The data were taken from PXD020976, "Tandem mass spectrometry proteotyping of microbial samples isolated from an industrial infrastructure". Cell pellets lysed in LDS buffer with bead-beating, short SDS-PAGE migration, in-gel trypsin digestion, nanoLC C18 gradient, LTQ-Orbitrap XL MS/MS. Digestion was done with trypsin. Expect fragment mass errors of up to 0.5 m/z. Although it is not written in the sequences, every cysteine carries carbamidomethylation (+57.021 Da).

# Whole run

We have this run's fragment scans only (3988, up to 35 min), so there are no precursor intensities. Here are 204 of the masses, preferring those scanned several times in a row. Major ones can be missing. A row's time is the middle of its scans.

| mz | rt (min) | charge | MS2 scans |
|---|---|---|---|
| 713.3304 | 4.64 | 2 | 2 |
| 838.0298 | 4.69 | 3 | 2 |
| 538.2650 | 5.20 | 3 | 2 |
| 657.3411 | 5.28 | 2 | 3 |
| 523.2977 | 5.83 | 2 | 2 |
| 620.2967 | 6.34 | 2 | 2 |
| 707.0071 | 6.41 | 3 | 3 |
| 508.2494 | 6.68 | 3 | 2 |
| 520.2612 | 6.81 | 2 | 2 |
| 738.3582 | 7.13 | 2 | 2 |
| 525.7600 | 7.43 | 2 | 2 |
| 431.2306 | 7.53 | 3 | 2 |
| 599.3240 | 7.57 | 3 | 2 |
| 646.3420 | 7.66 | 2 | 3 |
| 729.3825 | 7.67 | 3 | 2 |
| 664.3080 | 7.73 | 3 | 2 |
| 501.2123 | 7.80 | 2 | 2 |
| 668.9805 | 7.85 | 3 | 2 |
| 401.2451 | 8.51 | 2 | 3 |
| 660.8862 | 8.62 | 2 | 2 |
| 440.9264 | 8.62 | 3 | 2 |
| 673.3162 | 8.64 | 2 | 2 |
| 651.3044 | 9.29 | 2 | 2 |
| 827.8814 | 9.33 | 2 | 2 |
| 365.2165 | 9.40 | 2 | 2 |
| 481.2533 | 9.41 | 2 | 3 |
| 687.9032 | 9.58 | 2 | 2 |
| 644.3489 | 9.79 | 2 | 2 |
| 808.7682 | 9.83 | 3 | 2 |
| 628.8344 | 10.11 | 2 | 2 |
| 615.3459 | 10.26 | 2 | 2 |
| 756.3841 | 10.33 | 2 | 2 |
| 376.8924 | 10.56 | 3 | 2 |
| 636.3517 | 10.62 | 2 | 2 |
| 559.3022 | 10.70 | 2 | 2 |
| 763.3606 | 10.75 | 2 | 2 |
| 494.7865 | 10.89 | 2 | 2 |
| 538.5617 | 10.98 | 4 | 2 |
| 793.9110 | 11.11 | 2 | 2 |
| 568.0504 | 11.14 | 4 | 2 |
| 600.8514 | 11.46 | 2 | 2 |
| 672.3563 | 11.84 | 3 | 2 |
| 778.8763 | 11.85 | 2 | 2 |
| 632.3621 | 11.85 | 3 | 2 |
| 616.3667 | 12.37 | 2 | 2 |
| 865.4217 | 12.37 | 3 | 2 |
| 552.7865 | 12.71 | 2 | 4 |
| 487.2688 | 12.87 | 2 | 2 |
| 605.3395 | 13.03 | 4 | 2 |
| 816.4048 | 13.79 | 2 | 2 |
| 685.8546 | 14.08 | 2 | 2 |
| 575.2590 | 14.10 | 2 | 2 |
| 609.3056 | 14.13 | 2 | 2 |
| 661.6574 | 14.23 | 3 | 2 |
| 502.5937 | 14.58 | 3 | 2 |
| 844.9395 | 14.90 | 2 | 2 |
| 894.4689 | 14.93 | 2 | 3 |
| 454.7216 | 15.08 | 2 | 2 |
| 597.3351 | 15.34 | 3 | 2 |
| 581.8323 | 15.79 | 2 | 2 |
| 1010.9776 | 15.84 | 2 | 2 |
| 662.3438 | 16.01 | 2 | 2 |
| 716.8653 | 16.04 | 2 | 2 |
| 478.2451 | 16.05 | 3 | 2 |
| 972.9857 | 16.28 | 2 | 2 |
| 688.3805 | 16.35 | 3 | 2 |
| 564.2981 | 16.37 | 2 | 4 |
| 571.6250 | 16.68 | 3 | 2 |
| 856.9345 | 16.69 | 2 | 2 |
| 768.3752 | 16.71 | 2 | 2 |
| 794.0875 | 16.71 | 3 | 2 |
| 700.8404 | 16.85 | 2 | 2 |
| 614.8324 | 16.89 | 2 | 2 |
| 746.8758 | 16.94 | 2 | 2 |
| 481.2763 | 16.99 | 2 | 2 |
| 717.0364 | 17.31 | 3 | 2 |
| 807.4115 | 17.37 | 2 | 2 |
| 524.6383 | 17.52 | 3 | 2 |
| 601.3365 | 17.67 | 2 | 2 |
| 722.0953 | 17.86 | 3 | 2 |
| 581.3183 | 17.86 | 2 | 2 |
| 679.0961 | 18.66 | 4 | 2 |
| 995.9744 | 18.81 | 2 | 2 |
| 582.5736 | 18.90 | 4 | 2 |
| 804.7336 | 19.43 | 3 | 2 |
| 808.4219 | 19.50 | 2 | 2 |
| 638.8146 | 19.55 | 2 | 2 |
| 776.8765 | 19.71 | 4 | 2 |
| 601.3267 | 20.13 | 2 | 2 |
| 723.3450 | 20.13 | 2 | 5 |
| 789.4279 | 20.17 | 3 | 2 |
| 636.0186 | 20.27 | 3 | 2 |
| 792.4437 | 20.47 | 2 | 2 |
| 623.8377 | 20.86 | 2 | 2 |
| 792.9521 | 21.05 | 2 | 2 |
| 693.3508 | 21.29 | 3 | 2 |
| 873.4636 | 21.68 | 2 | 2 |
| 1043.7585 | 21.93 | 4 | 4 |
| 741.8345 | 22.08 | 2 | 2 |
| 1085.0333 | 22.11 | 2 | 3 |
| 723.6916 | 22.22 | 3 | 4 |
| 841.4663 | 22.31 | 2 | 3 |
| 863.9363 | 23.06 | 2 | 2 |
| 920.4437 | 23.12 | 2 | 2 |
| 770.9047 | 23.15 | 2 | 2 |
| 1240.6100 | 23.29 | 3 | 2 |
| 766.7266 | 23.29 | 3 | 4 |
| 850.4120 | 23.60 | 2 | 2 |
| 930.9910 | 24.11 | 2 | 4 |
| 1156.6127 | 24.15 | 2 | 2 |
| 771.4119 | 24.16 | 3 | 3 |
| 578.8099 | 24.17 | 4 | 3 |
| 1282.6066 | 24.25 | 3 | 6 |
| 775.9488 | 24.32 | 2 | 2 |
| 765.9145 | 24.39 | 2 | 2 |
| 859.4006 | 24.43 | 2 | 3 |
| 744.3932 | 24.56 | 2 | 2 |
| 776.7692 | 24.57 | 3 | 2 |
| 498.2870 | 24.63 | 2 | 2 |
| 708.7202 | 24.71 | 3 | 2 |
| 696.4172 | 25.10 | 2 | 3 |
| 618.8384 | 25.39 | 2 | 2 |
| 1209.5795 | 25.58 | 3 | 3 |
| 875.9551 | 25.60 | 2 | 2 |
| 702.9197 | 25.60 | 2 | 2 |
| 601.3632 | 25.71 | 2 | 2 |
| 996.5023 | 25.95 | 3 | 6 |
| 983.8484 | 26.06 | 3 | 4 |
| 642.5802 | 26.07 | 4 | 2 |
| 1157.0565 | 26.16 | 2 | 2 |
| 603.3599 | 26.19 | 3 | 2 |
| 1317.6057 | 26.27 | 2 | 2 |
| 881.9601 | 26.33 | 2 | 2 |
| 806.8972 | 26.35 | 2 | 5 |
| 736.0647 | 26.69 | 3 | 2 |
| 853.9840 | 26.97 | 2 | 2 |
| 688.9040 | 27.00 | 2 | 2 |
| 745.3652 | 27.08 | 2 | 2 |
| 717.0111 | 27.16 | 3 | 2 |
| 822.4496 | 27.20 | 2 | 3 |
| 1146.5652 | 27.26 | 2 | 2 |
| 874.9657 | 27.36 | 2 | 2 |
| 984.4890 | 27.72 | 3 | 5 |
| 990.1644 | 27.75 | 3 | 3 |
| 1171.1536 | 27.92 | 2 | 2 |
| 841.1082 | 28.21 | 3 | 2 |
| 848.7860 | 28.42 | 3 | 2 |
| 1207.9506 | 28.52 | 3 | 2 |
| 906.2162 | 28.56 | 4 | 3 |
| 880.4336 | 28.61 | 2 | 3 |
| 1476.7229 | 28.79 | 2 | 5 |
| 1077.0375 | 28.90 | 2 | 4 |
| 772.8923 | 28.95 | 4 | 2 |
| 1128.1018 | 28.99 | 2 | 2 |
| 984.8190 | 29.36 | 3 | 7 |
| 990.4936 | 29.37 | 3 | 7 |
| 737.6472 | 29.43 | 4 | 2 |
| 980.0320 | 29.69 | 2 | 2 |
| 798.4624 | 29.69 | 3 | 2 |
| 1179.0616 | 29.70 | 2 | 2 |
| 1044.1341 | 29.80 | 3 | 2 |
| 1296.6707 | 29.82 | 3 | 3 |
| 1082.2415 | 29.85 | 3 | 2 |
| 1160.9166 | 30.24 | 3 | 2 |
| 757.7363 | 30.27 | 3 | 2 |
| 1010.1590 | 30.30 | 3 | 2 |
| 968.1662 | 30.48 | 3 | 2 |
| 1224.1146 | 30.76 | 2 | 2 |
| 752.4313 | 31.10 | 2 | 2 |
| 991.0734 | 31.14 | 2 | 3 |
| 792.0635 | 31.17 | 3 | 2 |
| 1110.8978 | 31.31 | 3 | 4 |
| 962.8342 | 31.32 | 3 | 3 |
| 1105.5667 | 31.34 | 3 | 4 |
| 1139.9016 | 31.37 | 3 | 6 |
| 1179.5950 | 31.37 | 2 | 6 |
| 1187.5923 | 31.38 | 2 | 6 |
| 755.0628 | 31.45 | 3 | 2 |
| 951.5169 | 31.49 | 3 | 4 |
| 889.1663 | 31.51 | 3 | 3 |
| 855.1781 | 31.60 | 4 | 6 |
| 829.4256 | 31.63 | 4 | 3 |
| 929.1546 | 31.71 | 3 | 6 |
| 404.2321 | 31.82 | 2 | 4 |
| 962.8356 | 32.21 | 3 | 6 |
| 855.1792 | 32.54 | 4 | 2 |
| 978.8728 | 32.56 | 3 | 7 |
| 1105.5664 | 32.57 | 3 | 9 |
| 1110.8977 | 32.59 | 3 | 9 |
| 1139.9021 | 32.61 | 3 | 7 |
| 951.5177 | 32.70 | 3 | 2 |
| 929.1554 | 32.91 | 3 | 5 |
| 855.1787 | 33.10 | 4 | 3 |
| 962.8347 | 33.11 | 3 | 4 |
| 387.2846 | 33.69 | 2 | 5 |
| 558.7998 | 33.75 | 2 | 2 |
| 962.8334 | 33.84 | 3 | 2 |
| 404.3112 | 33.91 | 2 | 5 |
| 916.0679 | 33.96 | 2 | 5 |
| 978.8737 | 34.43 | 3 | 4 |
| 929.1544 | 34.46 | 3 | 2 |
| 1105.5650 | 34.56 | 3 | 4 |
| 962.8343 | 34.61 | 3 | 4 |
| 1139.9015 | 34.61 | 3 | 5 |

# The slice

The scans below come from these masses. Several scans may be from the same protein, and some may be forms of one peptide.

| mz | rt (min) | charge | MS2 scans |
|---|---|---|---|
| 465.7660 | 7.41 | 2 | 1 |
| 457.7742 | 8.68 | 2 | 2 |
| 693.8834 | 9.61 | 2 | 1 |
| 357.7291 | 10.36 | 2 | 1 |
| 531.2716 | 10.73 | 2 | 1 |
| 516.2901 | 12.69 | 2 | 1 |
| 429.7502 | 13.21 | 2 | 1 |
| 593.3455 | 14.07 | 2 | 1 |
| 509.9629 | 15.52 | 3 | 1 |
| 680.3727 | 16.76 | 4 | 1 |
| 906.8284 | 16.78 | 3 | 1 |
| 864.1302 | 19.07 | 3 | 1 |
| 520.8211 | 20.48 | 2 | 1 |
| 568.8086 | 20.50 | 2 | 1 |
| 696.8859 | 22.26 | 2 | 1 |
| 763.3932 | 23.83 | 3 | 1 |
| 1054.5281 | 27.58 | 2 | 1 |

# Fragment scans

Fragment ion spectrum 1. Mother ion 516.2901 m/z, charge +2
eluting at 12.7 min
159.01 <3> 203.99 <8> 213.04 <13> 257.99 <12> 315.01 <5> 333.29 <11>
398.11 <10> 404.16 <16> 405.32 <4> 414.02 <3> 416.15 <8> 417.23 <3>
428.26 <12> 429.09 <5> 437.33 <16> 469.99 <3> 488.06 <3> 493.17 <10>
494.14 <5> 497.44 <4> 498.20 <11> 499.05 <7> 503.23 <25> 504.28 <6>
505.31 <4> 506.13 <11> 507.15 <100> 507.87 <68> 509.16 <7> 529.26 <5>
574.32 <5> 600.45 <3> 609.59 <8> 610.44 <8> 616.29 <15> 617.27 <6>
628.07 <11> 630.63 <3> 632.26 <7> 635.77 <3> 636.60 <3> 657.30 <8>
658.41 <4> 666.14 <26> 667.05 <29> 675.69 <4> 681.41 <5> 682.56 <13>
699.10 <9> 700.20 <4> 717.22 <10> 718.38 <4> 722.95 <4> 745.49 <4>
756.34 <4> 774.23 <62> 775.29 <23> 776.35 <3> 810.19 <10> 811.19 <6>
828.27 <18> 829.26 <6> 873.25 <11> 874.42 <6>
Ranking:
  TGVGTLVAEGK 99%
Annotation: [(159.01, "b2"), (203.99, "y2"), (257.99, "b3"), (398.11, "b5-H2O"), (404.16, "y4"), (405.32, "y4 13C"), (416.15, "b5"), (428.26, "y9-H2O++"), (437.33, "y9++"), (503.23, "y5"), (504.28, "y5 13C"), (507.15, "precursor-H2O++"), (529.26, "b6"), (616.29, "y6"), (617.27, "y6 13C"), (628.07, "b7"), (699.10, "b8"), (717.22, "y7"), (718.38, "y7 13C"), (756.34, "y8-H2O"), (774.23, "y8"), (775.29, "y8 13C"), (810.19, "b9-H2O"), (811.19, "b9-H2O 13C"), (828.27, "b9"), (829.26, "b9 13C"), (873.25, "y9"), (874.42, "y9 13C")]

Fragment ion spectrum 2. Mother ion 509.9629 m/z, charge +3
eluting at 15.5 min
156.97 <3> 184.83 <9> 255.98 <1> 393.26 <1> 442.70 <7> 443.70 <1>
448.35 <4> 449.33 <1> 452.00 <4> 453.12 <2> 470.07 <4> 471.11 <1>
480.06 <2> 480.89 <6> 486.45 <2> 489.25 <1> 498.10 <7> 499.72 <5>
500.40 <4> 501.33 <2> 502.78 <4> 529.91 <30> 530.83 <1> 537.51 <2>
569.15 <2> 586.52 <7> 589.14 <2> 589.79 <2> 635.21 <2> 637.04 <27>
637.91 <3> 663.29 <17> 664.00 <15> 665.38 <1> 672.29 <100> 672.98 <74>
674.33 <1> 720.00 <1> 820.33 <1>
Ranking:
  ALATIPSREELLSK 90%
Annotation: [(156.97, "a2"), (184.83, "b2"), (452.00, "b5-H2O"), (529.91, "y9++"), (586.52, "y10++"), (637.04, "y11++"), (663.29, "y12-H2O++"), (664.00, "y12-NH3++"), (672.29, "y12++")]

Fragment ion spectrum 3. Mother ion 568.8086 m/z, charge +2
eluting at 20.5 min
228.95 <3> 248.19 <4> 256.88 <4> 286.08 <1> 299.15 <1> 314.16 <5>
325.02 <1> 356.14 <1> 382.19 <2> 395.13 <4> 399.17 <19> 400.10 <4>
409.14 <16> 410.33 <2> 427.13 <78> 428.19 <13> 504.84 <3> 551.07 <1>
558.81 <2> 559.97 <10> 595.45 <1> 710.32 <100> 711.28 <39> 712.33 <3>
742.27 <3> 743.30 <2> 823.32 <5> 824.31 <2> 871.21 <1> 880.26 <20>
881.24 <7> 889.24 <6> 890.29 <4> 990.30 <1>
Ranking:
  AGGAGIPAFFTK 99%
Annotation: [(228.95, "a4"), (248.19, "y2"), (256.88, "b4"), (314.16, "b5"), (395.13, "y3"), (399.17, "a6"), (409.14, "b6-H2O"), (410.33, "b6-H2O 13C"), (427.13, "b6"), (428.19, "b6 13C"), (504.84, "y10++"), (559.97, "precursor-H2O++"), (710.32, "y6"), (711.28, "y6 13C"), (742.27, "b9"), (823.32, "y7"), (824.31, "y7 13C"), (880.26, "y8"), (881.24, "y8 13C"), (889.24, "b10"), (890.29, "b10 13C")]

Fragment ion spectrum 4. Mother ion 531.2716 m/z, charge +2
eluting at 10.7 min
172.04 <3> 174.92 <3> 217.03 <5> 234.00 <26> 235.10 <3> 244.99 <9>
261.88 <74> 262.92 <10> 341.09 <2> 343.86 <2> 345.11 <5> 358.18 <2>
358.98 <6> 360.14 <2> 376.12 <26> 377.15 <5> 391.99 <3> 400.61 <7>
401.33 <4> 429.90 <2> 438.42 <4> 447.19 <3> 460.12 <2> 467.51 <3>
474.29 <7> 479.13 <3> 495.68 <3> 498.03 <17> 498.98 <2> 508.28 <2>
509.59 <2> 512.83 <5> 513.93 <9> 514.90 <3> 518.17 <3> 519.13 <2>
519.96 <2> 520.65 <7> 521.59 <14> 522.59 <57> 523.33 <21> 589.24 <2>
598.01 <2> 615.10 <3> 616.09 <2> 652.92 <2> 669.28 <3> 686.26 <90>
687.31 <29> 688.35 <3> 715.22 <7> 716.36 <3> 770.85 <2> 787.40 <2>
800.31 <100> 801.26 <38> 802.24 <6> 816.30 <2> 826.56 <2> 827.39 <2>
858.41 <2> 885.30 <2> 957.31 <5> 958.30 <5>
Ranking:
  NFNPAAATAGK 99%
Annotation: [(234.00, "a2"), (244.99, "b2-NH3"), (261.88, "b2"), (358.98, "b3-NH3"), (360.14, "b3-NH3 13C"), (376.12, "y4 or b3"), (400.61, "y9++"), (447.19, "y5"), (474.29, "y10++"), (518.17, "y6"), (522.59, "precursor-H2O++"), (589.24, "y7"), (615.10, "b6"), (686.26, "y8"), (687.31, "y8 13C"), (800.31, "y9"), (801.26, "y9 13C")]

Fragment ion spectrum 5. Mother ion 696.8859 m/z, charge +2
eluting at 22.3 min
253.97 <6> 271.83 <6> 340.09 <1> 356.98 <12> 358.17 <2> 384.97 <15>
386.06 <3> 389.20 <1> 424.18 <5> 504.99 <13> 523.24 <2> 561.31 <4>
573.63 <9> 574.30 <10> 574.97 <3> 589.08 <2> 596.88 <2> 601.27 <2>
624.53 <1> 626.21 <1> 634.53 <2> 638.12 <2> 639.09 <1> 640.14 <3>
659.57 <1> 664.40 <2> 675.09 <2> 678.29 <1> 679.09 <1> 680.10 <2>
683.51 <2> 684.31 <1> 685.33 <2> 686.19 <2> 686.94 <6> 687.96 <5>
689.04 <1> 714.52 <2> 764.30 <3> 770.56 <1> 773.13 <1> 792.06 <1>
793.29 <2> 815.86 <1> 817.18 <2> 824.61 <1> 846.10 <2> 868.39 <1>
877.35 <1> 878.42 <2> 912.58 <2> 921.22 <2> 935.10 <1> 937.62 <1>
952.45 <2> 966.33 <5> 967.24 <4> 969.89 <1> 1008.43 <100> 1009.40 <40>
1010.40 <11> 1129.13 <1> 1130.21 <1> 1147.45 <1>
Ranking:
  LSAIPFYNAQLR 99%
Annotation: [(253.97, "b3-H2O"), (384.97, "b4"), (386.06, "b4 13C"), (504.99, "y8++"), (561.31, "y9++"), (601.27, "y5"), (1008.43, "y8"), (1009.40, "y8 13C")]

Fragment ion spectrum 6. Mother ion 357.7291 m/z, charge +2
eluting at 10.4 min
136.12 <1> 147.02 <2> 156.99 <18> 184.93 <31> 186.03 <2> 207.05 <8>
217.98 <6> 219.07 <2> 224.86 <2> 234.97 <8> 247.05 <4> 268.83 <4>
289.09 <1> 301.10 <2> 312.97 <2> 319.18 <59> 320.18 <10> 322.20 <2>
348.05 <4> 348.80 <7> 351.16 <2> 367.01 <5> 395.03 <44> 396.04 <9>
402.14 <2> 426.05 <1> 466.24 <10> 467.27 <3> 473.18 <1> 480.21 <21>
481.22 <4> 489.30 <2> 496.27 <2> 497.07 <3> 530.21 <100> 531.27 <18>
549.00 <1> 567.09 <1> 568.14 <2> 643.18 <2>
Ranking:
  ALGALAAK 99%
Annotation: [(147.02, "y1"), (156.99, "a2"), (184.93, "b2"), (217.98, "y2"), (289.09, "y3"), (402.14, "y4"), (497.07, "b6"), (530.21, "y6"), (531.27, "y6 13C")]

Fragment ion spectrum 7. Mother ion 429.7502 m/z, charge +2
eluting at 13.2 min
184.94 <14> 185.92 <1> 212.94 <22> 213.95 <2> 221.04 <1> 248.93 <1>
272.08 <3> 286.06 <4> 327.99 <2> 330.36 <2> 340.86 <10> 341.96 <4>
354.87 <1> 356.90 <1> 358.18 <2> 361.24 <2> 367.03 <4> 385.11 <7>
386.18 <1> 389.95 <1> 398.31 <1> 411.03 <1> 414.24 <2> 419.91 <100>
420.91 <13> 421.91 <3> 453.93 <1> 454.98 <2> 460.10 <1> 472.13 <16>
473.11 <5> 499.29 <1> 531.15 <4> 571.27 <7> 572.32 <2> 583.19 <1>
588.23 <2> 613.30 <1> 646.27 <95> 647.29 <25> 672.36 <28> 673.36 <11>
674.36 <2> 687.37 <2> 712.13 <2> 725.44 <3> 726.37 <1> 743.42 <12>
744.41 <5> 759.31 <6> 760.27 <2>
Ranking:
  VLDVDAVK 65%
Annotation: [(184.94, "a2"), (212.94, "b2"), (327.99, "b3"), (531.15, "y5"), (646.27, "y6"), (647.29, "y6 13C"), (759.31, "y7"), (760.27, "y7 13C")]

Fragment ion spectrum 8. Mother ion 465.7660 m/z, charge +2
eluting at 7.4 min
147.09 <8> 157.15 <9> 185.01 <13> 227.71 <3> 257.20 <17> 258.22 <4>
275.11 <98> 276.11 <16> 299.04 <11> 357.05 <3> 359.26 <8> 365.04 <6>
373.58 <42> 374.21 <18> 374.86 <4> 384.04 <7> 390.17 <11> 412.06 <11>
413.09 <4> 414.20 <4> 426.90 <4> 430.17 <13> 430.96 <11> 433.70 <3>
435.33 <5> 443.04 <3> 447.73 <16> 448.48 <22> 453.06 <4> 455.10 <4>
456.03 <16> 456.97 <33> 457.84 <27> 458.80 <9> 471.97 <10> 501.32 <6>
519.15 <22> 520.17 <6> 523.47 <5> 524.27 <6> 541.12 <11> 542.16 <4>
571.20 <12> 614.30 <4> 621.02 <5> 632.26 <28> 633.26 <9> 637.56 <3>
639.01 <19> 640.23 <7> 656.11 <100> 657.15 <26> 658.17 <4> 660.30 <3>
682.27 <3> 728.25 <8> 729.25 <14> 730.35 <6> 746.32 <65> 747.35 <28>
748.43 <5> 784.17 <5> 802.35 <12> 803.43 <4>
Ranking:
  ALNLEDKK 99%
Annotation: [(147.09, "y1"), (157.15, "a2"), (185.01, "b2"), (275.11, "y2"), (299.04, "b3"), (373.58, "y6++"), (390.17, "y3"), (412.06, "b4"), (430.17, "y7++"), (456.97, "precursor-H2O++"), (519.15, "y4"), (520.17, "y4 13C"), (541.12, "b5"), (542.16, "b5 13C"), (614.30, "y5-H2O"), (632.26, "y5"), (633.26, "y5 13C"), (656.11, "b6"), (657.15, "b6 13C"), (728.25, "y6-H2O"), (729.25, "y6-NH3"), (730.35, "y6-NH3 13C"), (746.32, "y6"), (747.35, "y6 13C"), (784.17, "b7")]

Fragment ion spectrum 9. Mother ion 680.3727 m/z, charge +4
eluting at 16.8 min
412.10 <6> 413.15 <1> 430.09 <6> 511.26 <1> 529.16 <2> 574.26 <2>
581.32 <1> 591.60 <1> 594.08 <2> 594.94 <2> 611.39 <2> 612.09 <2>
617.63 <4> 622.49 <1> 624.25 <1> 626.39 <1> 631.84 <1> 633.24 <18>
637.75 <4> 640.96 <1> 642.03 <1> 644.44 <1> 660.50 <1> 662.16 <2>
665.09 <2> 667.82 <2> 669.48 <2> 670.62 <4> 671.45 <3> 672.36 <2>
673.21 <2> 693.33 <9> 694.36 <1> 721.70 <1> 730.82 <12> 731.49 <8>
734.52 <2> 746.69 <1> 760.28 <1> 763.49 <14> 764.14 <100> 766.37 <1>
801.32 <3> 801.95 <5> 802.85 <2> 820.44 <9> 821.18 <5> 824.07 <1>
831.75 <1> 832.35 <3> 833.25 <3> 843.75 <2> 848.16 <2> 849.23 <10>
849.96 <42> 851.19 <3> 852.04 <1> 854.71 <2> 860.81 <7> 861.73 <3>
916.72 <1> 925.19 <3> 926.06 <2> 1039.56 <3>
Ranking:
  TASGIVIPDAAAEKPDQGEVLAVGPGKK 90%
Annotation: [(430.09, "b5"), (693.33, "y21+++"), (730.82, "y22+++"), (764.14, "y23+++"), (820.44, "y25+++"), (849.96, "y26+++")]

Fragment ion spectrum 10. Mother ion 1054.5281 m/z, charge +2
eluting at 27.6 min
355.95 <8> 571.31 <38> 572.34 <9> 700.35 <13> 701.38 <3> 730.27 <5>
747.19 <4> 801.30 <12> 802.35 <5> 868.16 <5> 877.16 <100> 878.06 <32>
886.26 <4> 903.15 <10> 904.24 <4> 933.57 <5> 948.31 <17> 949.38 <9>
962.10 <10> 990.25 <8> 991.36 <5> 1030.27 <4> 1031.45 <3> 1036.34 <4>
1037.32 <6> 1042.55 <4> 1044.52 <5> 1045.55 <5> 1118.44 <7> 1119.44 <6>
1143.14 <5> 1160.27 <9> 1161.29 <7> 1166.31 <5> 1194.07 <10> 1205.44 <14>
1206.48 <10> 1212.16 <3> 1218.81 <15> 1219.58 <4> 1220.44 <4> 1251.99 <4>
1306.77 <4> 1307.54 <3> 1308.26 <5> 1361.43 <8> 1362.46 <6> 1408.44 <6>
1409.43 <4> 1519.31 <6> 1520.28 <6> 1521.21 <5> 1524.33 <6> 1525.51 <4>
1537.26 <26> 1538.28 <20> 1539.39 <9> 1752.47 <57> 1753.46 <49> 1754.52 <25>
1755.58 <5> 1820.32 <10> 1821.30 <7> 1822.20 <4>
Ranking:
  NAGIPMYGVSGLFTEPADLR 99%
Annotation: [(355.95, "b4"), (571.31, "y5"), (572.34, "y5 13C"), (700.35, "y6"), (701.38, "y6 13C"), (730.27, "b7-NH3"), (747.19, "b7"), (801.30, "y7"), (802.35, "y7 13C"), (877.16, "y16++"), (886.26, "b9-NH3"), (903.15, "b9"), (904.24, "b9 13C"), (948.31, "y8"), (949.38, "y8 13C"), (962.10, "y18++"), (990.25, "b10"), (991.36, "b10 13C"), (1030.27, "b11-NH3"), (1031.45, "b11-NH3 13C"), (1045.55, "precursor-H2O++"), (1118.44, "y10"), (1119.44, "y10 13C"), (1160.27, "b12"), (1161.29, "b12 13C"), (1205.44, "y11"), (1206.48, "y11 13C"), (1361.43, "y13"), (1362.46, "y13 13C"), (1408.44, "b14"), (1409.43, "b14 13C"), (1537.26, "b15"), (1538.28, "b15 13C"), (1752.47, "y16"), (1753.46, "y16 13C")]

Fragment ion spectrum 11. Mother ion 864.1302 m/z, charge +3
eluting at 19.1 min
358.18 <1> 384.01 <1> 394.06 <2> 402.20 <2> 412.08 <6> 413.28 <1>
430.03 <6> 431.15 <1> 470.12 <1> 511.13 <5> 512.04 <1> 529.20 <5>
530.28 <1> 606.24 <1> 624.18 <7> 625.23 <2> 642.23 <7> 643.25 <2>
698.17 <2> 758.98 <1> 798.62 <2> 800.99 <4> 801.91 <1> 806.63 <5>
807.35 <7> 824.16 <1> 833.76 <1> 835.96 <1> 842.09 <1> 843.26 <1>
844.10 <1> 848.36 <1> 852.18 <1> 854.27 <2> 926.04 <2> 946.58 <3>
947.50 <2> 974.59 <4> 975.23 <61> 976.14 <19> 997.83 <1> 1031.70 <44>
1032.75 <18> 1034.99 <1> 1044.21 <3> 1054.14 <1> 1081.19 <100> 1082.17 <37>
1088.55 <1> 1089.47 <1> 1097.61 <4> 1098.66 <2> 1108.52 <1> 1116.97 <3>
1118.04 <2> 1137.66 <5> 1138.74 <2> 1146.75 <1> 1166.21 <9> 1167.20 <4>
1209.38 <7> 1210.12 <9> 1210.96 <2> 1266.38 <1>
Ranking:
  TASGIVIPDAAAEKPDQGEVLAVGPGK 99%
Annotation: [(412.08, "b5-H2O"), (430.03, "b5"), (431.15, "b5 13C"), (529.20, "b6"), (530.28, "b6 13C"), (642.23, "b7"), (643.25, "b7 13C"), (926.04, "b19++"), (975.23, "y20++ or b20++"), (1031.70, "y21++"), (1081.19, "y22++"), (1116.97, "b23++"), (1137.66, "y23++"), (1166.21, "y24++"), (1210.12, "y25++")]

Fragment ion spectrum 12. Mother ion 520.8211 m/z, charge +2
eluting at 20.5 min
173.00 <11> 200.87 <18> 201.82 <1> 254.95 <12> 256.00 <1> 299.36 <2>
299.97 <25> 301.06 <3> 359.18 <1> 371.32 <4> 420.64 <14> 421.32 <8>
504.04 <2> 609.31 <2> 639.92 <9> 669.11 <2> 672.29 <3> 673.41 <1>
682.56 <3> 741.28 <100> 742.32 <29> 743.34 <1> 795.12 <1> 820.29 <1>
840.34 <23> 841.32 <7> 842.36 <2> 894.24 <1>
Ranking:
  SLVPDVALVK 99%
Annotation: [(173.00, "a2"), (200.87, "b2"), (299.97, "b3"), (359.18, "y3"), (371.32, "y7++"), (420.64, "y8++"), (741.28, "y7"), (742.32, "y7 13C"), (840.34, "y8"), (841.32, "y8 13C")]

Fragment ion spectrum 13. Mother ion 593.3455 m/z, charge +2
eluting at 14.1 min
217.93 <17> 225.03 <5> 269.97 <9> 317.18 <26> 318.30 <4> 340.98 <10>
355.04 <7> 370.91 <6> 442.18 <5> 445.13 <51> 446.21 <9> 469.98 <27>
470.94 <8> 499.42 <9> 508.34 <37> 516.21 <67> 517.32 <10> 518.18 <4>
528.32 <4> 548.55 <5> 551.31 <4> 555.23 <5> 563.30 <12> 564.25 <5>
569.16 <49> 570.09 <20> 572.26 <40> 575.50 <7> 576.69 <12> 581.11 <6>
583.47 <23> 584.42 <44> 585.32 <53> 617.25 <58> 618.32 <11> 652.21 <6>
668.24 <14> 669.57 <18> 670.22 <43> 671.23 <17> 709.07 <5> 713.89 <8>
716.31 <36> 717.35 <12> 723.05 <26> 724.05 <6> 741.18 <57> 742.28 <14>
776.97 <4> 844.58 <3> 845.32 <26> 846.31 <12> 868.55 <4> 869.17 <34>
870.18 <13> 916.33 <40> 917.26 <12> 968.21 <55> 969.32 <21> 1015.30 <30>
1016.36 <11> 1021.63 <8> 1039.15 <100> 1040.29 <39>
Ranking:
  AVVAEVTAQVAK 99%
Annotation: [(217.93, "y2"), (269.97, "b3"), (317.18, "y3"), (340.98, "b4"), (442.18, "a5"), (445.13, "y4"), (446.21, "y4 13C"), (469.98, "b5"), (470.94, "b5 13C"), (508.34, "y10++"), (516.21, "y5"), (517.32, "y5 13C"), (551.31, "b6-H2O"), (569.16, "b6"), (570.09, "b6 13C"), (584.42, "precursor-H2O++"), (617.25, "y6"), (618.32, "y6 13C"), (652.21, "b7-H2O"), (670.22, "b7"), (671.23, "b7 13C"), (716.31, "y7"), (717.35, "y7 13C"), (741.18, "b8"), (742.28, "b8 13C"), (845.32, "y8"), (846.31, "y8 13C"), (869.17, "b9"), (870.18, "b9 13C"), (916.33, "y9"), (917.26, "y9 13C"), (968.21, "b10"), (969.32, "b10 13C"), (1015.30, "y10"), (1016.36, "y10 13C")]

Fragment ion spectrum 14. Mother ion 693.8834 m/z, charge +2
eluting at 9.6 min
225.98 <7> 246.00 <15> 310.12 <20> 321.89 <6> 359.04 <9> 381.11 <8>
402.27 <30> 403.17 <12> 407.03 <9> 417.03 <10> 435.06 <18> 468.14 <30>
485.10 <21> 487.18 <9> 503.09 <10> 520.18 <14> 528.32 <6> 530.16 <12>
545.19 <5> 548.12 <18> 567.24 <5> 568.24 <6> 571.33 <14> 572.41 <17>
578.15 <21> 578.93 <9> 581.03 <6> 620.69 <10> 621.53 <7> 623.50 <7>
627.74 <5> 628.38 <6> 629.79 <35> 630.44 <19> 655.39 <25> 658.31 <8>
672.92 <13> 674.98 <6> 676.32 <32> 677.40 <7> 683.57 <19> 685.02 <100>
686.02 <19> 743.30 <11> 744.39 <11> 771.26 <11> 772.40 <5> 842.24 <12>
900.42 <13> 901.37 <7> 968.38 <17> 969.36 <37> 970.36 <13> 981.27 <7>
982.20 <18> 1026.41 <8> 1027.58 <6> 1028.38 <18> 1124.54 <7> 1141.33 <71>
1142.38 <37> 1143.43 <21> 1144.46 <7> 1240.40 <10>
Ranking:
  KDDKGNAIALDVK 99%
Annotation: [(225.98, "b2-H2O"), (246.00, "y2"), (359.04, "b3"), (487.18, "b4"), (528.32, "y5-NH3"), (545.19, "y5"), (571.33, "b11++"), (572.41, "y11++"), (620.69, "b12++ or y12-H2O++"), (629.79, "y12++"), (685.02, "precursor-H2O++"), (842.24, "b8"), (900.42, "y9"), (901.37, "y9 13C"), (1026.41, "b10"), (1027.58, "b10 13C"), (1028.38, "y10"), (1124.54, "b11-NH3"), (1141.33, "b11"), (1142.38, "b11 13C"), (1240.40, "b12")]

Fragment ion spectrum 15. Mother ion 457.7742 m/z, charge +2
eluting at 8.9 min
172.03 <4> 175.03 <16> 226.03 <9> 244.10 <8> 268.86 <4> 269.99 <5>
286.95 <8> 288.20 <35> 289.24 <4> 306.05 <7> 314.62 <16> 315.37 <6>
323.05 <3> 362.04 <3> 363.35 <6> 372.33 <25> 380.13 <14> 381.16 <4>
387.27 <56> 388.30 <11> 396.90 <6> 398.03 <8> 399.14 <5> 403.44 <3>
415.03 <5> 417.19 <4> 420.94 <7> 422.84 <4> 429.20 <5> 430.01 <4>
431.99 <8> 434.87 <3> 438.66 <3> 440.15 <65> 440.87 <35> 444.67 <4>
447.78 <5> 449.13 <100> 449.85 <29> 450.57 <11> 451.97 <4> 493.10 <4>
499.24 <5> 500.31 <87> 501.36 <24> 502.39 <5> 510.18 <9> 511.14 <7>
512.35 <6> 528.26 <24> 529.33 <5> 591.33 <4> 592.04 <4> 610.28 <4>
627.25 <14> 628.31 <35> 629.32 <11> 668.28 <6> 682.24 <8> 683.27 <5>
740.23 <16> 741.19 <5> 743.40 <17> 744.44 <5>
Ranking:
  GNDKLVLR 99%
Annotation: [(172.03, "b2"), (175.03, "y1"), (286.95, "b3"), (288.20, "y2"), (314.62, "y5++ or b6++"), (372.33, "y6++"), (387.27, "y3"), (388.30, "y3 13C"), (398.03, "b4-NH3"), (415.03, "b4"), (449.13, "precursor-H2O++"), (500.31, "y4"), (501.36, "y4 13C"), (510.18, "b5-H2O"), (528.26, "b5"), (529.33, "b5 13C"), (627.25, "b6"), (628.31, "y5"), (629.32, "y5 13C"), (740.23, "b7"), (741.19, "b7 13C"), (743.40, "y6"), (744.44, "y6 13C")]

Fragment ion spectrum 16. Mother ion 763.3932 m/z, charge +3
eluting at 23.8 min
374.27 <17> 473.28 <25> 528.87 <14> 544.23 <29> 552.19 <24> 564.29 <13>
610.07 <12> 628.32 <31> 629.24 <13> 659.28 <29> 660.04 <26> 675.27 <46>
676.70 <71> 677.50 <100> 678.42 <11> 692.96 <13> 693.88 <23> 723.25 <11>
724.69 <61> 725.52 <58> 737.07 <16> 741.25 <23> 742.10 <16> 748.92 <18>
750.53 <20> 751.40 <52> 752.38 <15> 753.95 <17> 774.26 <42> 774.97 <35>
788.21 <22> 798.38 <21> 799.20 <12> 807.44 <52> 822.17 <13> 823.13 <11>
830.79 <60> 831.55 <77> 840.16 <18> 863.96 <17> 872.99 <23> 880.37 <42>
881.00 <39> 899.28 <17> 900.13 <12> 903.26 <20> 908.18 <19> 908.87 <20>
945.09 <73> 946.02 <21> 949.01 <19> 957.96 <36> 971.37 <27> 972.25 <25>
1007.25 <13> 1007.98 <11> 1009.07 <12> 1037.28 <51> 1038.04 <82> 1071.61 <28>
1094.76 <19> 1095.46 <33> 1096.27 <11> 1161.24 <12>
Ranking:
  VDGQEVLVMREEDIMAVVQK 99%
Annotation: [(374.27, "y3"), (473.28, "y4"), (544.23, "y5"), (564.29, "b10++"), (628.32, "b6"), (629.24, "b6 13C"), (659.28, "y11++"), (675.27, "y6"), (723.25, "b7-H2O"), (724.69, "y12++"), (741.25, "b7"), (774.26, "y13++"), (788.21, "y7"), (807.44, "b14++"), (830.79, "y14++"), (840.16, "b8"), (863.96, "b15-H2O++"), (872.99, "b15++"), (880.37, "y15++"), (903.26, "y8"), (945.09, "y16++"), (949.01, "b17-H2O++"), (957.96, "b17++"), (971.37, "b9"), (1009.07, "y17++"), (1037.28, "y18++"), (1071.61, "b19++"), (1095.46, "y19++")]

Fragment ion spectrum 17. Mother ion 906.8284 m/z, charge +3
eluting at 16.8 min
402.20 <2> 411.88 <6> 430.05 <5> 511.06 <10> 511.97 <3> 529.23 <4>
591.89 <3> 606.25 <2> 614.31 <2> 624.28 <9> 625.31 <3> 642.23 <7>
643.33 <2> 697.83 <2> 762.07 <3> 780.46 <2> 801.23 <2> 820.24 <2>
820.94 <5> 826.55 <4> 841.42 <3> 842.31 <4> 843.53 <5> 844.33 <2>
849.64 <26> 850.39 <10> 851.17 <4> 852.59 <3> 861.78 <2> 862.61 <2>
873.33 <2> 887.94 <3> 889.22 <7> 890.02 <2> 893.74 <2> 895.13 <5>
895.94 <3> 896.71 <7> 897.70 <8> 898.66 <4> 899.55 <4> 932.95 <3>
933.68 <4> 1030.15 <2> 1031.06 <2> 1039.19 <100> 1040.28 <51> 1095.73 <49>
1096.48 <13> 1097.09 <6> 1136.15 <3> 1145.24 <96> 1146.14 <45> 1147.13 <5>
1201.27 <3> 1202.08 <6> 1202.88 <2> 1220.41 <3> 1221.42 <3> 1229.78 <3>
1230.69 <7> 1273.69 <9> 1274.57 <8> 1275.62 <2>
Compared with scan 11, this peptide measures about 128.09 Da heavier. Shared peaks include scan 11's b6. Shifted by that mass, divided by the ion's charge: that scan's y21++ to 1095.73 (y22++ here), y22++ to 1145.24 (y23++ here), y25++ to 1273.69 (y26++ here).
Ranking:
  TASGIVIPDAAAEKPDQGEVLAVGPGKK 99%
Annotation: [(529.23, "b6"), (624.28, "b7-H2O"), (625.31, "b7-H2O 13C"), (762.07, "y15++"), (849.64, "y26+++"), (850.39, "y9-H2O"), (897.70, "y18++"), (932.95, "y19++"), (1039.19, "y21++"), (1095.73, "y22++"), (1145.24, "y23++"), (1273.69, "y26++")]

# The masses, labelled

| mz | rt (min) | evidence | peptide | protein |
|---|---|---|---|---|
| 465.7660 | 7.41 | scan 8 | ALNLEDKK | rplJ |
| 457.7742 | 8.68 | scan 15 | GNDKLVLR | rplJ |
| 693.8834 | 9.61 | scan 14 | KDDKGNAIALDVK | Co-chaperonin GroES (A0A1C0XII8) |
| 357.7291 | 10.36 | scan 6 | ALGALAAK | rplJ |
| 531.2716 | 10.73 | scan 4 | NFNPAAATAGK | scoA |
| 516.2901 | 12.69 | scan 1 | TGVGTLVAEGK | scoA |
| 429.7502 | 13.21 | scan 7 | VLDVDAVK (uncertain) | rplJ, if the peptide is right |
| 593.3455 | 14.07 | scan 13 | AVVAEVTAQVAK | rplJ |
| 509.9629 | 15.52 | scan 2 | ALATIPSREELLSK | rplJ |
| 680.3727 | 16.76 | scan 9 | TASGIVIPDAAAEKPDQGEVLAVGPGKK | Co-chaperonin GroES (A0A1C0XII8) |
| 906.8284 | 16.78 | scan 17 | TASGIVIPDAAAEKPDQGEVLAVGPGKK | Co-chaperonin GroES (A0A1C0XII8) |
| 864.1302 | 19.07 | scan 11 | TASGIVIPDAAAEKPDQGEVLAVGPGK | Co-chaperonin GroES (A0A1C0XII8) |
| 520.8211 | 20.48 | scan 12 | SLVPDVALVK | scoA |
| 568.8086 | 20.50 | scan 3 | AGGAGIPAFFTK | scoA |
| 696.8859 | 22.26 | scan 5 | LSAIPFYNAQLR | Succinyl-diaminopimelate desuccinylase (A0ABM9IGZ7) |
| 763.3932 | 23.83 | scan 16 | VDGQEVLVMREEDIMAVVQK | Co-chaperonin GroES (A0A1C0XII8) |
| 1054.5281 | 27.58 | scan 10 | NAGIPMYGVSGLFTEPADLR | Succinyl-diaminopimelate desuccinylase (A0ABM9IGZ7) |

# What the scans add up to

- Scans 1, 3, 4 and 12: 4 peptides of 3-oxoacid CoA-transferase subunit A (scoA, A0A1C0XKU4, Ralstonia pickettii). These scans cover residues 110-132, 147-156 and 174-184 of its 233 residues.
- Scans 2, 6, 8, 13 and 15: 5 peptides of Large ribosomal subunit protein uL10 (rplJ, B2UEN8, Ralstonia pickettii). These scans cover residues 2-21, 101-108, 124-137 and 152-159 of its 168 residues. Scan 7 may belong here too.
- Scans 5 and 10: 2 peptides of Succinyl-diaminopimelate desuccinylase (dapE_2, A0ABM9IGZ7, Ralstonia pickettii). These scans cover residues 316-327 and 430-449 of its 478 residues.
- Scans 9, 11, 14, 16 and 17: 4 peptides of Co-chaperonin GroES (groS_1, A0A1C0XII8, Ralstonia pickettii). These scans cover residues 21-60 and 77-96 of its 96 residues.